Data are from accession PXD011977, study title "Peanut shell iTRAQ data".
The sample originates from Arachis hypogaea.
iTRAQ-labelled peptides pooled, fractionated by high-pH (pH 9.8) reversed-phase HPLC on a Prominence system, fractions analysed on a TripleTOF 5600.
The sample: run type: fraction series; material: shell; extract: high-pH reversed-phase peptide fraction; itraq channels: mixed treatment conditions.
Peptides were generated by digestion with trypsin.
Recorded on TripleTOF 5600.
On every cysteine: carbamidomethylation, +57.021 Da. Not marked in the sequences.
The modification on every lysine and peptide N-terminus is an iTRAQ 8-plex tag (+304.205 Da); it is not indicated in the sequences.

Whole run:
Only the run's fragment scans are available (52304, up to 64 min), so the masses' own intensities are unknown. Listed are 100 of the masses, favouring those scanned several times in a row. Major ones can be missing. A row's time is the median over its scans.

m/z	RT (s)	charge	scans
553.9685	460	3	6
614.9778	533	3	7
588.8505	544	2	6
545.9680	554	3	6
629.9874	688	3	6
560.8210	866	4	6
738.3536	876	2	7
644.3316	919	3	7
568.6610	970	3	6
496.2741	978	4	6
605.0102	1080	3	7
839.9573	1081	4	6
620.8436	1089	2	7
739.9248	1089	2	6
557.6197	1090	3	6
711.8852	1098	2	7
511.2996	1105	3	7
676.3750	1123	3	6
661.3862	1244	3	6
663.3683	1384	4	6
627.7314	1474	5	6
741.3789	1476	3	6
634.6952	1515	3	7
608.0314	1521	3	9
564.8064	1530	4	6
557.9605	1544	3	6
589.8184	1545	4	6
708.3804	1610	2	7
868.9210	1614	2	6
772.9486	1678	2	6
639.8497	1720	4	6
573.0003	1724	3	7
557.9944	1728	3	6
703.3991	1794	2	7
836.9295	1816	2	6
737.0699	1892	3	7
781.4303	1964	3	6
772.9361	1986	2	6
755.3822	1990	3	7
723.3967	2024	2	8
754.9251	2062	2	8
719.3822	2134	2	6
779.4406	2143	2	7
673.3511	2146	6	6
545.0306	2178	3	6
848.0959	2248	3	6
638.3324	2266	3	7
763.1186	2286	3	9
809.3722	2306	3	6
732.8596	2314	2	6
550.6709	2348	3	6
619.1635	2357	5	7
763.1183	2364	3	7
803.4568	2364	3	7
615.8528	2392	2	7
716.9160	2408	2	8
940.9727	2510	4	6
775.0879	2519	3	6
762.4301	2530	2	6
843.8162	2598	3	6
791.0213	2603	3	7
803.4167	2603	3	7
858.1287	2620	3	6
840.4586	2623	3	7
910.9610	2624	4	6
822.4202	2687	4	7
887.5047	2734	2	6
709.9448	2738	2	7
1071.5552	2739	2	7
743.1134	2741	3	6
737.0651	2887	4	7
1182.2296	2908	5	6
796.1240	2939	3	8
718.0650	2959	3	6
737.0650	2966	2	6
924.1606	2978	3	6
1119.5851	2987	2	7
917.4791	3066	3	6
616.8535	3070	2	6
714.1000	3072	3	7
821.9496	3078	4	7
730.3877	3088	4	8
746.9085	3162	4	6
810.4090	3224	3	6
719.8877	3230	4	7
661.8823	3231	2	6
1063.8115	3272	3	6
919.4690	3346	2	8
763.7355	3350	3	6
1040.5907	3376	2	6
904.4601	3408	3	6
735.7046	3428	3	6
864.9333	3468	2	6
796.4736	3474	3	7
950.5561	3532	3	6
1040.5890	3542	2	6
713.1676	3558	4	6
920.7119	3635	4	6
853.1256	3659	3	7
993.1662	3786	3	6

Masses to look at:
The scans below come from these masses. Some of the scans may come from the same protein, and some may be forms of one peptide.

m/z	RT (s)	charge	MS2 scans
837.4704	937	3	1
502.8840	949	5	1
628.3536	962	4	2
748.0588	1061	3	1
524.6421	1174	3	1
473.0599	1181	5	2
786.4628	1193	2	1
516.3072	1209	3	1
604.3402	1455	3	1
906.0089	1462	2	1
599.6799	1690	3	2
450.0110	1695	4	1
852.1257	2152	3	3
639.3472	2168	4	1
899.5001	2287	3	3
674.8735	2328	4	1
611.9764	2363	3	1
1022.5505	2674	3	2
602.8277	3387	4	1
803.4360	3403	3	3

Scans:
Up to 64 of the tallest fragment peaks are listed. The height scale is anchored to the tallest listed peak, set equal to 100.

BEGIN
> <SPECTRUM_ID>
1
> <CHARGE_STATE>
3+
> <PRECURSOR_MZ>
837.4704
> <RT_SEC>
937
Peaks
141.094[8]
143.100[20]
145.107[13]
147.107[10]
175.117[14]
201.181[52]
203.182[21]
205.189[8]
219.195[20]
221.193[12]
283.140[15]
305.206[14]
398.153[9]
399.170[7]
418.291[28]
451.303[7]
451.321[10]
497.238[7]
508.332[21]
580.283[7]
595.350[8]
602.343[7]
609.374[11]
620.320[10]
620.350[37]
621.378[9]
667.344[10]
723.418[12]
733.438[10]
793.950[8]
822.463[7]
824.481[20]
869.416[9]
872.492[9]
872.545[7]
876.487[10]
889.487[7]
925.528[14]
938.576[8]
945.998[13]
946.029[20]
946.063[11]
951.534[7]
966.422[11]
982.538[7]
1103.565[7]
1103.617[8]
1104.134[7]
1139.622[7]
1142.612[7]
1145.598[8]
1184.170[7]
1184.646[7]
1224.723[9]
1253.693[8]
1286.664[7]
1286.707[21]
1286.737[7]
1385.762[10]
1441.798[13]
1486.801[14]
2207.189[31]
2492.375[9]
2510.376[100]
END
Fragment matches: 620.350 b3; 418.291 b1; 1286.707 b9; 508.332 y2; 824.481 y5; 946.029 y15²⁺; 283.140 PGQ internal; 925.528 y6; 1486.801 b11; 723.418 y4; 1385.762 b10; 451.321 y1; 733.438 b4; 1224.723 y9; 497.238 PGQDV internal; 889.487 y14²⁺; 602.343 b3-H2O
Assignment: ISDIRPGQDVTVTTNTGK
Posterior probability: 0.99
From: aconitate hydratase (Ahy_A08g039624, A0A445BWT0)

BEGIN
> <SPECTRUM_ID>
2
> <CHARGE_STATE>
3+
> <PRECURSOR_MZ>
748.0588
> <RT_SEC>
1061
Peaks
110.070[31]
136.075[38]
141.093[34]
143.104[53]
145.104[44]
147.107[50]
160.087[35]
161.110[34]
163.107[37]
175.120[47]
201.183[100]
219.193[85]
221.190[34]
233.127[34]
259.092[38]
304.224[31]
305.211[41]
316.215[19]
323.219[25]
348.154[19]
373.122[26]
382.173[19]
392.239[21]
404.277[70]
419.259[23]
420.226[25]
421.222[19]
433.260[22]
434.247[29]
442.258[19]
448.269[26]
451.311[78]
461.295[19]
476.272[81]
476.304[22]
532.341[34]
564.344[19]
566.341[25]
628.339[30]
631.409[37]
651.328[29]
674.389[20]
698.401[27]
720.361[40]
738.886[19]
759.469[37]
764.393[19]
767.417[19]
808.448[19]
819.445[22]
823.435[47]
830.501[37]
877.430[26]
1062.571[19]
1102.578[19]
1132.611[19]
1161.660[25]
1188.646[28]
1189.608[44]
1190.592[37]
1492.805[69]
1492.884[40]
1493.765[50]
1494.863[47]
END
Fragment matches: 476.272 b2; 451.311 y1; 305.211 whole tag; 720.361 b4; 566.341 y2
Assignment: GNPM[Oxidation]WNQLQVSTDK
Posterior probability: 0.90
From: a variant or close relative of aconitate hydratase (Ahy_A08g039624, A0A445BWT0)

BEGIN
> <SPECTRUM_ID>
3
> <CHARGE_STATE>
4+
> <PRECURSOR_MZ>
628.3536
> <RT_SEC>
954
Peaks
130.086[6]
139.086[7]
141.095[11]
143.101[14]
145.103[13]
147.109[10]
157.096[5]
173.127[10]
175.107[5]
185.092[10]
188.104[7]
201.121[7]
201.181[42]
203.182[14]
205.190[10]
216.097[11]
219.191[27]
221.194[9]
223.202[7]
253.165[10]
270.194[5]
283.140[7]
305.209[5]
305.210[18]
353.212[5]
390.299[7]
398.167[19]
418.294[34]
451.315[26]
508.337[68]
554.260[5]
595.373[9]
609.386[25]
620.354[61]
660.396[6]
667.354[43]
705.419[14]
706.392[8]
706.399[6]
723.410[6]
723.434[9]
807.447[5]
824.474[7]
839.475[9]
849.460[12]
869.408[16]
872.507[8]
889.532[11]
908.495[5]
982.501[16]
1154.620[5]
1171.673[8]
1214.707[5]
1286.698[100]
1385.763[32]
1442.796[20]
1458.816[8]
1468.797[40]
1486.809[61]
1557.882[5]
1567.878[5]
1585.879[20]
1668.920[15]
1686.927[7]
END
Same neutral mass as scan 1, in a different charge state and at about the same time. The peaks in common include that scan's b3, b9, b10, b11, y1, y2, y4 and y5.
Fragment matches: 1286.698 b9; 508.337 y2; 620.354 b3; 1486.809 b11; 1468.797 b11-H2O; 418.294 b1; 1385.763 b10; 451.315 y1; 609.386 y3; 1585.879 b12; 398.167 PGQD internal; 305.210 whole tag; 1668.920 b13-H2O; 705.419 y4-H2O; 889.532 b5; 216.097 TN internal; 173.127 VT-CO internal; 723.434 y4; 1458.816 a11; 872.507 b5-NH3; 1171.673 b8; 201.121 VT internal; 1686.927 b13; 824.474 y5; 283.140 PGQ internal; 390.299 a1; 706.399 y4-NH3; 807.447 y5-NH3; 1557.882 a12; 908.495 y6-NH3; 1567.878 b12-H2O; 270.194 IR internal; 353.212 y4-H2O²⁺
Assignment: ISDIRPGQDVTVTTNTGK
Posterior probability: 0.99
From: aconitate hydratase (Ahy_A08g039624, A0A445BWT0)

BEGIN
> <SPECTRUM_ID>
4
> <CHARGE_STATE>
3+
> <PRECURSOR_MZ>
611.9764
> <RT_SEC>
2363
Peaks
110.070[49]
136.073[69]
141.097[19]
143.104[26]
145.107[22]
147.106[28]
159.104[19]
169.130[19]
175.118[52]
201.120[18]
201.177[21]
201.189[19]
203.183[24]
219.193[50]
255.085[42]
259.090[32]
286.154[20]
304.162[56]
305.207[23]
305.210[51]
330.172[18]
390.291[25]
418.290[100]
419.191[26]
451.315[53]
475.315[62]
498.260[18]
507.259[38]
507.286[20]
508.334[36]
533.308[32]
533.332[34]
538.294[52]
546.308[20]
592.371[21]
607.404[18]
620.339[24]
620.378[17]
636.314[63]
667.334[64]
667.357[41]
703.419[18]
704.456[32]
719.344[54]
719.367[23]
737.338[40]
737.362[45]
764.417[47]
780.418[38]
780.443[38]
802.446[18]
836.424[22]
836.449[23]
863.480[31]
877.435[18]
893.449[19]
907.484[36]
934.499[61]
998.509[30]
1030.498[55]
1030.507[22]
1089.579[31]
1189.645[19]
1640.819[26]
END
Fragment matches: 136.073 imm(Y); 667.334 y5; 636.314 b3; 719.344 b4-H2O; 175.118 y1; 538.294 y4; 305.210 whole tag; 737.362 b4; 780.418 y6; 507.259 b2; 998.509 y8; 419.191 TVSM internal; 836.424 b5; 893.449 y7-H2O
Assignment: SDETVSMIESYLR
Posterior probability: 0.75
Close rivals: SDETVAM[Oxidation]IESYLR (0.15)
From: Aconitate hydratase (Ahy_Scaffold1g107159, A0A444WUR2), if the peptide is right

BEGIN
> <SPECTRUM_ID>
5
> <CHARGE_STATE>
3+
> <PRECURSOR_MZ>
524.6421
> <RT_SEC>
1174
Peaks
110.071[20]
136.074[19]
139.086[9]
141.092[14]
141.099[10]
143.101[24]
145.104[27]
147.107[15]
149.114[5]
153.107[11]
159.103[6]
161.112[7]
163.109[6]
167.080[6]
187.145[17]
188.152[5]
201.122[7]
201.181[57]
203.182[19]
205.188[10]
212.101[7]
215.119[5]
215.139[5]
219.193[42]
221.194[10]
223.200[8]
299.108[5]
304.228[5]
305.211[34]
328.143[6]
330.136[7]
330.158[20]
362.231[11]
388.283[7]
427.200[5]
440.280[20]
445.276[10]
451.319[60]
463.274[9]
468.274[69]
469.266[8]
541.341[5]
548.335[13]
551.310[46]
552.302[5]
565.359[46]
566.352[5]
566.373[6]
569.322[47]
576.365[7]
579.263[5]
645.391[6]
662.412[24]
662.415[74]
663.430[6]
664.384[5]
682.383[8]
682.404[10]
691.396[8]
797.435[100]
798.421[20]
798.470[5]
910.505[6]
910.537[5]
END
Fragment matches: 797.435 b4; 662.415 y3; 468.274 b1; 451.319 y1; 569.322 b2; 551.310 b2-H2O; 565.359 y2; 305.211 whole tag; 440.280 a1; 136.074 imm(Y); 187.145 TI-CO internal; 548.335 y2-NH3; 682.404 b3; 212.101 PN internal; 645.391 y3-NH3; 910.505 b5; 215.139 TI internal
Assignment: YTIDLPNK
Posterior probability: 0.99
From: aconitate hydratase (Ahy_A08g039624, A0A445BWT0)

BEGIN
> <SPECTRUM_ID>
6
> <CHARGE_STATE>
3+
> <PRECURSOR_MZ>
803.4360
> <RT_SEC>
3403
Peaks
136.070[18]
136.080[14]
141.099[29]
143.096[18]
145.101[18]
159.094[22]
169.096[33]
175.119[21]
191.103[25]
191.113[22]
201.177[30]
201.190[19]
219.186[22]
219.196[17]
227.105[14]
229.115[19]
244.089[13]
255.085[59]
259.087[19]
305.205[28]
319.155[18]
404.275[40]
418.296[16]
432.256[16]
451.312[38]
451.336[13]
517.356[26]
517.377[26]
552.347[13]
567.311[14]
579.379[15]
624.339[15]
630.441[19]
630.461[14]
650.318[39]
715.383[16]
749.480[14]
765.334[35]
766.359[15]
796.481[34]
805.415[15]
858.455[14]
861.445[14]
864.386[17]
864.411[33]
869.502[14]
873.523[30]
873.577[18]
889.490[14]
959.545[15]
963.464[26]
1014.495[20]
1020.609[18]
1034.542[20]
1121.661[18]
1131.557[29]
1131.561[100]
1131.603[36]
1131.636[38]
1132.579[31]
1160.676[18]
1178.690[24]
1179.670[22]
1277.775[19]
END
Fragment matches: 1131.561 y10; 404.275 b1; 650.318 y5; 765.334 y6; 864.411 y7; 873.523 b5; 963.464 y8; 517.356 b2; 1178.690 b8; 175.119 y1; 630.441 b3; 1121.661 b7; 1160.676 b8-H2O; 1020.609 b6
Assignment: VLLQDFTGVPAVVDLACMR
Posterior probability: 0.99
From: aconitate hydratase (Ahy_A08g039624, A0A445BWT0)

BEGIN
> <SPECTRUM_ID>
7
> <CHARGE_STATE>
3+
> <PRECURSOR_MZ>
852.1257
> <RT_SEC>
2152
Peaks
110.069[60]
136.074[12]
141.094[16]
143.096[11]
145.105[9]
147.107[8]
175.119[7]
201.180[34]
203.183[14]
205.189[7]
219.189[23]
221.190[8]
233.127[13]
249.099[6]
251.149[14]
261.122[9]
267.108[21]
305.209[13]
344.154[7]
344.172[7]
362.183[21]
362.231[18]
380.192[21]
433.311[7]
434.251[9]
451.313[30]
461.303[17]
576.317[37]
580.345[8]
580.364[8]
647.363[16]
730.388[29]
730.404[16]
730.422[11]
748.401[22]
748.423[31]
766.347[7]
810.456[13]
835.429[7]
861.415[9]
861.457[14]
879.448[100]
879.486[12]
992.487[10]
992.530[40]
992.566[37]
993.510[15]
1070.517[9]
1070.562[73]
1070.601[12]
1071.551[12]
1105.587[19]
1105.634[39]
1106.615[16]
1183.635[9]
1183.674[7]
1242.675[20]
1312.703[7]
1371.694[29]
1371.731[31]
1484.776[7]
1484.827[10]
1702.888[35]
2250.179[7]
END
Fragment matches: 879.448 b6; 1070.562 y6; 110.069 imm(H); 992.530 b7; 1105.634 b8; 1371.731 b10; 748.423 b5; 451.313 y1; 380.192 LHE internal; 267.108 HE internal; 362.183 LHE-H2O internal; 1242.675 b9; 362.231 b1; 461.303 b2; 647.363 b4; 730.404 b5-H2O; 861.457 b6-H2O; 251.149 LH internal; 233.127 PY-CO internal; 810.456 y4; 136.074 imm(Y); 1484.827 b11; 261.122 PY internal; 1183.635 y7; 580.364 y2; 433.311 a2; 1312.703 y8; 249.099 HE-H2O internal
Assignment: GVDATMILHELPYTEEK
Posterior probability: 0.99
From: 4-hydroxy-3-methylbut-2-en-1-yl diphosphate synthase (ferredoxin), chloroplastic (Ahy_A08g039301, A0A445BVW2)

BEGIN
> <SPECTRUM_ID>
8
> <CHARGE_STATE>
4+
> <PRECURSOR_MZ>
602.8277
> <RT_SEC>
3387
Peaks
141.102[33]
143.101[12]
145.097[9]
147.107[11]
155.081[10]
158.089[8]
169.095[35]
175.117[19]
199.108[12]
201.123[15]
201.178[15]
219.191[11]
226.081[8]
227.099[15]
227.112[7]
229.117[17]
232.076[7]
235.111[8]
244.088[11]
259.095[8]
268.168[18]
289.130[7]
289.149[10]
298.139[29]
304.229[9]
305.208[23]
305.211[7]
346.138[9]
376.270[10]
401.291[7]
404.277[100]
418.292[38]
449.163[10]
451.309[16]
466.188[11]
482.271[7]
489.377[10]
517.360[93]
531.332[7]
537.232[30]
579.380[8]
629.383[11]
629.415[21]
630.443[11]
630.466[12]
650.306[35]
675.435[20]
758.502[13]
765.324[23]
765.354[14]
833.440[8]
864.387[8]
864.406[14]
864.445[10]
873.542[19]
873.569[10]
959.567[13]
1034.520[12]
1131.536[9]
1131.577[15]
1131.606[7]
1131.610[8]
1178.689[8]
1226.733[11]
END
Same neutral mass as scan 6, at another charge and at about the same time. Recurring here: that scan's b3, b5, b8, y1, y5, y6, y7 and y10.
Fragment matches: 404.277 b1; 517.360 b2; 650.306 y5; 169.095 PA internal; 141.102 PA-CO internal; 537.232 y4; 765.324 y6; 175.117 y1; 873.542 b5; 229.117 DL internal; 201.123 DL-CO internal; 1131.577 y10; 864.406 y7; 758.502 b4; 1034.520 y9; 466.188 y3; 630.443 b3; 449.163 y3-NH3; 489.377 a2; 158.089 y1-NH3; 1178.689 b8; 232.076 AC internal; 289.130 y2-NH3; 305.211 whole tag
Assignment: VLLQDFTGVPAVVDLACMR
Posterior probability: 0.99
From: aconitate hydratase (Ahy_A08g039624, A0A445BWT0)

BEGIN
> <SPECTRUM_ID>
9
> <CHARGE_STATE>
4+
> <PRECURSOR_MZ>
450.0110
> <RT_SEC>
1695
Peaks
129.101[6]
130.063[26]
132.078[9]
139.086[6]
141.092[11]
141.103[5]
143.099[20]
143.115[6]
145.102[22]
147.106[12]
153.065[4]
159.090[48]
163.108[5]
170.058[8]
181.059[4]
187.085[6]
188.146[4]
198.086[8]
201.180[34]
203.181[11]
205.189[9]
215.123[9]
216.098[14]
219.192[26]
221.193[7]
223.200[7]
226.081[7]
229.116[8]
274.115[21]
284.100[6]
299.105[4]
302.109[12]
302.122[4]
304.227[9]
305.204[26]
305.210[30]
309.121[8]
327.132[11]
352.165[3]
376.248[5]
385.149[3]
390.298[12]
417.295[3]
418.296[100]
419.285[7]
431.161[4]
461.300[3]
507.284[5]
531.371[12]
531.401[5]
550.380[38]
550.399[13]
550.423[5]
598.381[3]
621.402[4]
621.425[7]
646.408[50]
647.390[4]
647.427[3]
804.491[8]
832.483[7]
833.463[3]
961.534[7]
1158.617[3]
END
Fragment matches: 418.296 b1; 646.408 b3; 159.090 imm(W); 550.380 y2; 305.210 whole tag; 531.371 b2; 390.298 a1; 804.491 a4; 961.534 b5; 832.483 b4; 621.425 y3; 1158.617 b7-H2O
Assignment: IIDWENTAVK
Posterior probability: 0.99
From: aconitate hydratase (Ahy_A08g039624, A0A445BWT0)

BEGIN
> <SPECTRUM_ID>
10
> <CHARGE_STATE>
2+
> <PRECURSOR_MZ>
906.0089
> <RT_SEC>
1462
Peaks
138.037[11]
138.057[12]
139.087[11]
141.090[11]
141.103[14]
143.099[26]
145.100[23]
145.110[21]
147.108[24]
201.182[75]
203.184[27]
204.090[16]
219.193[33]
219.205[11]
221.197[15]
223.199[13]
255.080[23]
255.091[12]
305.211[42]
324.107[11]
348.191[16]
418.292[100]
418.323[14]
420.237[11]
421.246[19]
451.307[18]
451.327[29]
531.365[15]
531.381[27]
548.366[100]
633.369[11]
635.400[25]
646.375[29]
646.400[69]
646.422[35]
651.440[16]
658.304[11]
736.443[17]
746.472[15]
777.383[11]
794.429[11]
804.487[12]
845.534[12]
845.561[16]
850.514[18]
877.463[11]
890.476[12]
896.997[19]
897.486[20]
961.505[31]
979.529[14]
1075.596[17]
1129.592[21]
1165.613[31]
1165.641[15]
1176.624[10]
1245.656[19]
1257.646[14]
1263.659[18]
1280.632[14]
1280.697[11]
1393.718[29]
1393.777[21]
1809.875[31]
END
Fragment matches: 548.366 y2; 418.292 b1; 646.400 b3; 305.211 whole tag; 1165.613 y7; 961.505 b5; 1393.718 y9; 451.327 y1; 531.381 b2; 635.400 y3; 897.486 precursor-NH3²⁺; 896.997 precursor-H2O²⁺; 1245.656 b8-H2O; 1263.659 b8; 736.443 y4; 979.529 y6; 1280.632 y8; 1176.624 b7
Assignment: IIDWENTSPK
Posterior probability: 0.99
From: a variant or close relative of aconitate hydratase (Ahy_A08g039624, A0A445BWT0)

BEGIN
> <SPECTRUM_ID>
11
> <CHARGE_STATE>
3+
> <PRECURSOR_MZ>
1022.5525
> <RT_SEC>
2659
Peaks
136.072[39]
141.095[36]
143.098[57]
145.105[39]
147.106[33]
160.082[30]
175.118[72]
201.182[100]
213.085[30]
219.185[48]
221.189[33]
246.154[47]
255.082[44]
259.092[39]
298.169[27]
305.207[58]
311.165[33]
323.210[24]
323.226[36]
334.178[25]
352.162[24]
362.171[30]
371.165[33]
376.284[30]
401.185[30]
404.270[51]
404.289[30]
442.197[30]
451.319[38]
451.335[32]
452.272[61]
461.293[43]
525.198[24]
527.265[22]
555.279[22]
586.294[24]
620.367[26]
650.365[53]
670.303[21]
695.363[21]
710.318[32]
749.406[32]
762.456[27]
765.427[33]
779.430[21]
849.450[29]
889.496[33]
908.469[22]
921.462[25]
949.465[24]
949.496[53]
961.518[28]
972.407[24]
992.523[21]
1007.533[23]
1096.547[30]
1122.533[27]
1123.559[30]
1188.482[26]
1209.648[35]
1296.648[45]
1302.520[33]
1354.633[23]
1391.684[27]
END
Fragment matches: 1296.648 b9; 451.319 y1; 1209.648 b8; 749.406 b4; 1096.547 b7; 376.284 a1; 620.367 b3; 949.465 b6; 1007.533 y6
Assignment: VTDEAEFLSPPLLLTQNENQAK
Posterior probability: 0.90
From: TF-B3 domain-containing protein (Ahy_A03g016605, A0A445E3T7)

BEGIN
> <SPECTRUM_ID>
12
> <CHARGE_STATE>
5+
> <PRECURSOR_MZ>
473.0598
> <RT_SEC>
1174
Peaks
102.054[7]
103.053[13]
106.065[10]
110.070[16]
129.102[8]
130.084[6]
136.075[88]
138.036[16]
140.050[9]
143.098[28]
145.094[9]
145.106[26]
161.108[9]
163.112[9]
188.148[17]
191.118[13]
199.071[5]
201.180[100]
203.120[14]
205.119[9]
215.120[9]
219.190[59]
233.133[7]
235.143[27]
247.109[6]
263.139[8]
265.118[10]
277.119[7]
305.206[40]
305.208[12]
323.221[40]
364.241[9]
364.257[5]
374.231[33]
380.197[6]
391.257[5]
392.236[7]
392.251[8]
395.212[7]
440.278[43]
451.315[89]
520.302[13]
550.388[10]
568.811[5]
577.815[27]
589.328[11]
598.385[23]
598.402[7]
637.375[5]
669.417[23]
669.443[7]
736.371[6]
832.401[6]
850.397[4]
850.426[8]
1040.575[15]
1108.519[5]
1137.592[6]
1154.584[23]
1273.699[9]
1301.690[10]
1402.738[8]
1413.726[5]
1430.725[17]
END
Fragment matches: none
Assignment: unidentified

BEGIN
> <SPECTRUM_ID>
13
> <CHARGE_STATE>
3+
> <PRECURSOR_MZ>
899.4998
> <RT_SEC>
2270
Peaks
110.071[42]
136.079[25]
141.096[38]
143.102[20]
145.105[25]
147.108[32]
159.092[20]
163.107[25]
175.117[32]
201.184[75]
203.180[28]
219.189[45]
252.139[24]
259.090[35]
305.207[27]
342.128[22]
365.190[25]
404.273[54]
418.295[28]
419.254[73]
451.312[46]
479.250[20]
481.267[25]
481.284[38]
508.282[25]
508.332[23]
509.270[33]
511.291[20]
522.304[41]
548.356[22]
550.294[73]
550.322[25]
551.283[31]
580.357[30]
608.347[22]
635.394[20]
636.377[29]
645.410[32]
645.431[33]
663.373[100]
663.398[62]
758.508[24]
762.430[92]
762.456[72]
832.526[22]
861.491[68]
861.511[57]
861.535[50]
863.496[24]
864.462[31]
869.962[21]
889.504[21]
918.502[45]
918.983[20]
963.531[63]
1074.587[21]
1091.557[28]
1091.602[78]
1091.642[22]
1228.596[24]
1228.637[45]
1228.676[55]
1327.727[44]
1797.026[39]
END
Fragment matches: 663.373 b3; 1091.602 y9; 419.254 b1; 550.294 b2; 762.456 b4; 963.531 y8; 861.511 b5; 1228.637 y10; 918.502 y17²⁺; 1327.727 y11; 110.071 imm(H); 522.304 a2; 509.270 PPGSGI internal; 175.117 y1; 864.462 y7; 136.079 imm(Y); 508.282 y4; 365.190 VHQ internal; 869.962 y16²⁺; 635.394 a3
Assignment: NMLVVPPGSGIVHQVNLEYLGR
Posterior probability: 0.99
From: aconitate hydratase (Ahy_A08g039624, A0A445BWT0)

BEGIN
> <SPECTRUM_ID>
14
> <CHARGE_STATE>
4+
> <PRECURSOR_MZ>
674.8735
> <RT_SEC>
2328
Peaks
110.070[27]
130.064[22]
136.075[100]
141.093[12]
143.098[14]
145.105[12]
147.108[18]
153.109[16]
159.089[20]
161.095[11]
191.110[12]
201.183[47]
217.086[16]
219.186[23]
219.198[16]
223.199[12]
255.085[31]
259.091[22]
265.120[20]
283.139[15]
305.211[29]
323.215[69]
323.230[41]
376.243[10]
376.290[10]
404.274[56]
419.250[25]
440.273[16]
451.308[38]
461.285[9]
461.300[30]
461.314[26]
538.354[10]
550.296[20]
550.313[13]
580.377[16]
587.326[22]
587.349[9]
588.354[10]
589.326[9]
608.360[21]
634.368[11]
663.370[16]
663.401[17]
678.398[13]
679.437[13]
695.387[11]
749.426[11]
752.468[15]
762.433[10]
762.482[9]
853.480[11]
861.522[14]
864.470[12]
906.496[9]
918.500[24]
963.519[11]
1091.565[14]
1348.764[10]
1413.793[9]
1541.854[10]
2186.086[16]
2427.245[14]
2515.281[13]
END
The same neutral mass as scan 13, at another charge. Shared peaks include that scan's b1, b2, b3, b5, y7, y8 and y17²⁺.
Fragment matches: 136.075 imm(Y); 305.211 whole tag; 110.070 imm(H); 419.250 b1; 918.500 y17²⁺; 550.296 b2; 663.370 b3; 861.522 b5; 1091.565 y9; 864.470 y7; 749.426 y13²⁺; 963.519 y8
Assignment: NMLVVPPGSGIVHQVNLEYLGR
Posterior probability: 0.90
From: aconitate hydratase (Ahy_A08g039624, A0A445BWT0)

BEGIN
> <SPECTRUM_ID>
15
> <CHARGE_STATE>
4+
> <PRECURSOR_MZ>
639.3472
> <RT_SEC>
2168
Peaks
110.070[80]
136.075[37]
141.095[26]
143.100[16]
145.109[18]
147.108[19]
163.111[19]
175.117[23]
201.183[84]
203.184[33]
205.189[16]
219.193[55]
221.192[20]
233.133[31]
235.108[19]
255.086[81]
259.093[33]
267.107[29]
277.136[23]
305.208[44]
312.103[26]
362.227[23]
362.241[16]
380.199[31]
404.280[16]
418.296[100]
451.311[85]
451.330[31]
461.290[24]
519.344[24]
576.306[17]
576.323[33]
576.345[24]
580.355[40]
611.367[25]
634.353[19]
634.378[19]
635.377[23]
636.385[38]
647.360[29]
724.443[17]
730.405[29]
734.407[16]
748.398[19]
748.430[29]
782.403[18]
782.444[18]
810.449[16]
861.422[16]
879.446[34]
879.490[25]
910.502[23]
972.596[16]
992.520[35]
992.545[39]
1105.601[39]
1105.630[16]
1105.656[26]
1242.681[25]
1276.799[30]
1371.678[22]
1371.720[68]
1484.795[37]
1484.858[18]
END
Same neutral mass as scan 7, in a different charge state and at about the same time. Recurring here: that scan's b7, b8, b9, b10, b11, y1, y2 and y4.
Fragment matches: 451.311 y1; 110.070 imm(H); 1371.720 b10; 305.208 whole tag; 580.355 y2; 992.545 b7; 136.075 imm(Y); 1484.795 b11; 879.446 b6; 576.323 b3; 647.360 b4; 730.405 b5-H2O; 1242.681 b9; 461.290 b2; 362.227 b1; 748.398 b5; 782.444 b12-H2O²⁺; 810.449 y4; 1105.630 b8; 861.422 b6-H2O
Assignment: GVDATMILHELPYTEEK
Posterior probability: 0.99
From: 4-hydroxy-3-methylbut-2-en-1-yl diphosphate synthase (ferredoxin), chloroplastic (Ahy_A08g039301, A0A445BVW2)

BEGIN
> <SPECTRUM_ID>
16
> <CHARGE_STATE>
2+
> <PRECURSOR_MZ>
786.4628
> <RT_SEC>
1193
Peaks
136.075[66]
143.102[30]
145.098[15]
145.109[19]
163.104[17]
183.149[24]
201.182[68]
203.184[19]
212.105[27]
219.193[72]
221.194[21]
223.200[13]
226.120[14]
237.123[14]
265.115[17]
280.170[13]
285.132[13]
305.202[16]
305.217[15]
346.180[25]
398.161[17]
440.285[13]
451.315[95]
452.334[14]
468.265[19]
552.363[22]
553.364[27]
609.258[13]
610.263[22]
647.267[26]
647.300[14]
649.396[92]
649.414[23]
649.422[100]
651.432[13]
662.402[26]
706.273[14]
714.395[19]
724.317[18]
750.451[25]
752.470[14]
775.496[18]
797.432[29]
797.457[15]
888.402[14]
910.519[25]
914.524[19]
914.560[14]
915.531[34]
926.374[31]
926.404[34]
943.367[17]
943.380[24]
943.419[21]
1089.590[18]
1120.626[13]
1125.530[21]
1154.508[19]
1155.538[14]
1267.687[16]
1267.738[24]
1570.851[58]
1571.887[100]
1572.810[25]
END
Same neutral mass as scan 5, in a different charge state and at about the same time. Shared peaks include that scan's b4, b5, y1 and y3.
Fragment matches: 451.315 y1; 136.075 imm(Y); 797.432 b4; 662.402 y3; 910.519 b5; 775.496 y4; 440.285 a1
Assignment: YTIDLPNK
Posterior probability: 0.85
Close rivals: another sequence or form (0.15)
From: aconitate hydratase (Ahy_A08g039624, A0A445BWT0)

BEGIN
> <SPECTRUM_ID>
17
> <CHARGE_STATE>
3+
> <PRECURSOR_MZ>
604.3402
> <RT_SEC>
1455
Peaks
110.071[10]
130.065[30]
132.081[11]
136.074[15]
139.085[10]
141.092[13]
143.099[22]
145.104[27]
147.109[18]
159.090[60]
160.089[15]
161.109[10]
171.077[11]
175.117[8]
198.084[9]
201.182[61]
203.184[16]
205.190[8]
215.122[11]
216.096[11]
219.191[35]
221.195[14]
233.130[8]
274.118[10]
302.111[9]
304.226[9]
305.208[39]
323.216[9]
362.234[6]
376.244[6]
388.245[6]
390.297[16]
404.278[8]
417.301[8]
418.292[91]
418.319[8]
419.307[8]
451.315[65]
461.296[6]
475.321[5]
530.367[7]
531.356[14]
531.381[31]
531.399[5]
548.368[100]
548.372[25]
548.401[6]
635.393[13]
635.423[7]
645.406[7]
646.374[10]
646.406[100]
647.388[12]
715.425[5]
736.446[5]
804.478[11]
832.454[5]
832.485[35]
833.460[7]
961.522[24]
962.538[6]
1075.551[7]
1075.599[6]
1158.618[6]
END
The same neutral mass as scan 10, at another charge and at about the same time. Recurring here: that scan's b1, b2, b3, b5, y1, y2, y3 and y4.
Fragment matches: 646.406 b3; 418.292 b1; 451.315 y1; 159.090 imm(W); 832.485 b4; 531.381 b2; 548.372 y2; 961.522 b5; 390.297 a1; 635.393 y3; 216.096 NT internal; 274.118 DW-CO internal; 302.111 DW internal; 198.084 NT-H2O internal; 1075.551 b6; 833.460 y5-NH3; 1158.618 b7-H2O; 736.446 y4
Assignment: IIDWENTSPK
Posterior probability: 0.99
From: a variant or close relative of aconitate hydratase (Ahy_A08g039624, A0A445BWT0)

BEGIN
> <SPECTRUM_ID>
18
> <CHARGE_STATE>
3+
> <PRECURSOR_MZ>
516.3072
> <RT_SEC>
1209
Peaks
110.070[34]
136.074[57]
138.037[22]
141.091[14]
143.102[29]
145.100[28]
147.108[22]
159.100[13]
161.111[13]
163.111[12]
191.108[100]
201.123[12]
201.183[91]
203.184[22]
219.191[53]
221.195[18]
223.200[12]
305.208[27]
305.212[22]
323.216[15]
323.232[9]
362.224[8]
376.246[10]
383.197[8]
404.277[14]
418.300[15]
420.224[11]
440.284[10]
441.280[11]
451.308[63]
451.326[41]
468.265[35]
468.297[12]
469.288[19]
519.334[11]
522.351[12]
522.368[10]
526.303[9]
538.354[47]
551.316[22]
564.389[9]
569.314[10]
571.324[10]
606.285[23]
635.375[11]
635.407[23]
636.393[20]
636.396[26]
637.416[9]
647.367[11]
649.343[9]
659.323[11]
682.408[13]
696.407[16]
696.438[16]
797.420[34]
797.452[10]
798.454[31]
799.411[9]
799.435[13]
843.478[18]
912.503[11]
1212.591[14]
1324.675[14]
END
Fragment matches: 136.074 imm(Y); 538.354 y2; 451.326 y1; 797.420 b4; 635.407 y3; 551.316 b2-H2O; 305.212 whole tag; 682.408 b3; 440.284 a1; 569.314 b2
Assignment: YTIDLPSK as its M+2 isotope
Posterior probability: 0.99
From: a variant or close relative of aconitate hydratase (Ahy_A08g039624, A0A445BWT0)

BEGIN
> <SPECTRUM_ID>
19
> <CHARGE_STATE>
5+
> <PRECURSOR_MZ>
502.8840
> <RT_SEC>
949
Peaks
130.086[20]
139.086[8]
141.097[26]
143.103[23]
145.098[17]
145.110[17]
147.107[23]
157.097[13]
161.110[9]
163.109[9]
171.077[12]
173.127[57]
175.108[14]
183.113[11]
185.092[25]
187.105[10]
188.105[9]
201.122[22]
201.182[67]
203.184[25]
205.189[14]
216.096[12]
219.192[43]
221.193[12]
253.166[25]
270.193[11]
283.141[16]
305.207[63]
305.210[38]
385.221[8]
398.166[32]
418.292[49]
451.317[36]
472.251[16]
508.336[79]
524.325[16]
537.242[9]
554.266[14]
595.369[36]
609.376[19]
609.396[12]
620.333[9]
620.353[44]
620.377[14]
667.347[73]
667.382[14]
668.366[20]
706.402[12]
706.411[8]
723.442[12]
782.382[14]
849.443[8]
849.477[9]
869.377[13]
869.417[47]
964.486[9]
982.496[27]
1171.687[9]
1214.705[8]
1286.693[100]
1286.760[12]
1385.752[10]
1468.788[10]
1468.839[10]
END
The same neutral mass as scan 3, in a different charge state and at about the same time. Recurring here: that scan's b3, b8, b9, b10, y1, y2, y3 and y4.
Fragment matches: 1286.693 b9; 508.336 y2; 418.292 b1; 620.353 b3; 305.210 whole tag; 451.317 y1; 398.166 PGQD internal; 472.251 SDIR internal; 283.141 PGQ internal; 609.396 y3; 723.442 y4; 706.402 y4-NH3; 1468.788 b11-H2O; 1385.752 b10; 1171.687 b8; 385.221 DIR internal
Assignment: ISDIRPGQDVTVTTNTGK
Posterior probability: 0.99
From: aconitate hydratase (Ahy_A08g039624, A0A445BWT0)

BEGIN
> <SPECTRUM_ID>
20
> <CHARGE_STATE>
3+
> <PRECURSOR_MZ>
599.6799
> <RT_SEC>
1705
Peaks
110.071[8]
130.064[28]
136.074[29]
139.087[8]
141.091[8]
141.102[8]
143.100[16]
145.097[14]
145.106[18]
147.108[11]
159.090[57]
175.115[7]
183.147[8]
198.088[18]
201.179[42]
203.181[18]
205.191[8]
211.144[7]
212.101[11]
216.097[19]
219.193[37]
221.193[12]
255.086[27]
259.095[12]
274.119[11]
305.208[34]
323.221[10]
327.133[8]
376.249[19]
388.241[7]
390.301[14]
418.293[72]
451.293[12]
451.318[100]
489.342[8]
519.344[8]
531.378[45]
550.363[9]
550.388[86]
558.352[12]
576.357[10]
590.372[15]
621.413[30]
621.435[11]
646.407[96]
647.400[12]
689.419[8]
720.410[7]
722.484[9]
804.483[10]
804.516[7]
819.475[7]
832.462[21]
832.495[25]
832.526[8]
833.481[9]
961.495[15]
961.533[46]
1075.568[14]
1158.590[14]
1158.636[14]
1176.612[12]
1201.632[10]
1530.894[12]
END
The same neutral mass as scan 9, in a different charge state and at about the same time. Recurring here: scan 9's b1, b2, b3, b4, b5, y2 and y3.
Fragment matches: 451.318 y1; 646.407 b3; 550.388 y2; 418.293 b1; 159.090 imm(W); 961.533 b5; 531.378 b2; 621.413 y3; 832.495 b4; 216.097 NT internal; 198.088 NT-H2O internal; 1075.568 b6; 390.301 a1; 1158.590 b7-H2O; 1176.612 b7; 722.484 y4; 819.475 y5-NH3
Assignment: IIDWENTAVK
Posterior probability: 0.99
From: aconitate hydratase (Ahy_A08g039624, A0A445BWT0)

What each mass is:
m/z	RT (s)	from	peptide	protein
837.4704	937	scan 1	ISDIRPGQDVTVTTNTGK	aconitate hydratase (A0A445BWT0)
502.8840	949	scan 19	ISDIRPGQDVTVTTNTGK	aconitate hydratase (A0A445BWT0)
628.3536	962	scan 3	ISDIRPGQDVTVTTNTGK	aconitate hydratase (A0A445BWT0)
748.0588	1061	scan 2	GNPM[Oxidation]WNQLQVSTDK	a variant or close relative of aconitate hydratase (A0A445BWT0)
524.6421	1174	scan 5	YTIDLPNK	aconitate hydratase (A0A445BWT0)
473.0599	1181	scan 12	unknown	-
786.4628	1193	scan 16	YTIDLPNK	aconitate hydratase (A0A445BWT0)
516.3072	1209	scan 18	YTIDLPSK as its M+2 isotope	a variant or close relative of aconitate hydratase (A0A445BWT0)
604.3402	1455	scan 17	IIDWENTSPK	a variant or close relative of aconitate hydratase (A0A445BWT0)
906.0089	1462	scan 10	IIDWENTSPK	a variant or close relative of aconitate hydratase (A0A445BWT0)
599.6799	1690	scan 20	IIDWENTAVK	aconitate hydratase (A0A445BWT0)
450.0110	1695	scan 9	IIDWENTAVK	aconitate hydratase (A0A445BWT0)
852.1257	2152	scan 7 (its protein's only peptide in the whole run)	GVDATMILHELPYTEEK	4-hydroxy-3-methylbut-2-en-1-yl diphosphate synthase (ferredoxin), chloroplastic (A0A445BVW2) (rests on one peptide)
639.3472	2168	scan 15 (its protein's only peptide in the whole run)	GVDATMILHELPYTEEK	4-hydroxy-3-methylbut-2-en-1-yl diphosphate synthase (ferredoxin), chloroplastic (A0A445BVW2) (rests on one peptide)
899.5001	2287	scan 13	NMLVVPPGSGIVHQVNLEYLGR	aconitate hydratase (A0A445BWT0)
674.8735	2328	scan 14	NMLVVPPGSGIVHQVNLEYLGR	aconitate hydratase (A0A445BWT0)
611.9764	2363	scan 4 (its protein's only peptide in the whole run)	SDETVSMIESYLR (uncertain)	Aconitate hydratase (A0A444WUR2), if the peptide is right (rests on one peptide)
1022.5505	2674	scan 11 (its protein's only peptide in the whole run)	VTDEAEFLSPPLLLTQNENQAK	TF-B3 domain-containing protein (A0A445E3T7) (rests on one peptide)
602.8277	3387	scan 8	VLLQDFTGVPAVVDLACMR	aconitate hydratase (A0A445BWT0)
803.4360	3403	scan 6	VLLQDFTGVPAVVDLACMR	aconitate hydratase (A0A445BWT0)

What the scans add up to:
- Scans 1, 2, 3, 5, 6, 8, 9, 10, 13, 14, 16, 17, 18, 19 and 20: 8 peptides of aconitate hydratase (Ahy_A08g039624, A0A445BWT0) or of its close relatives.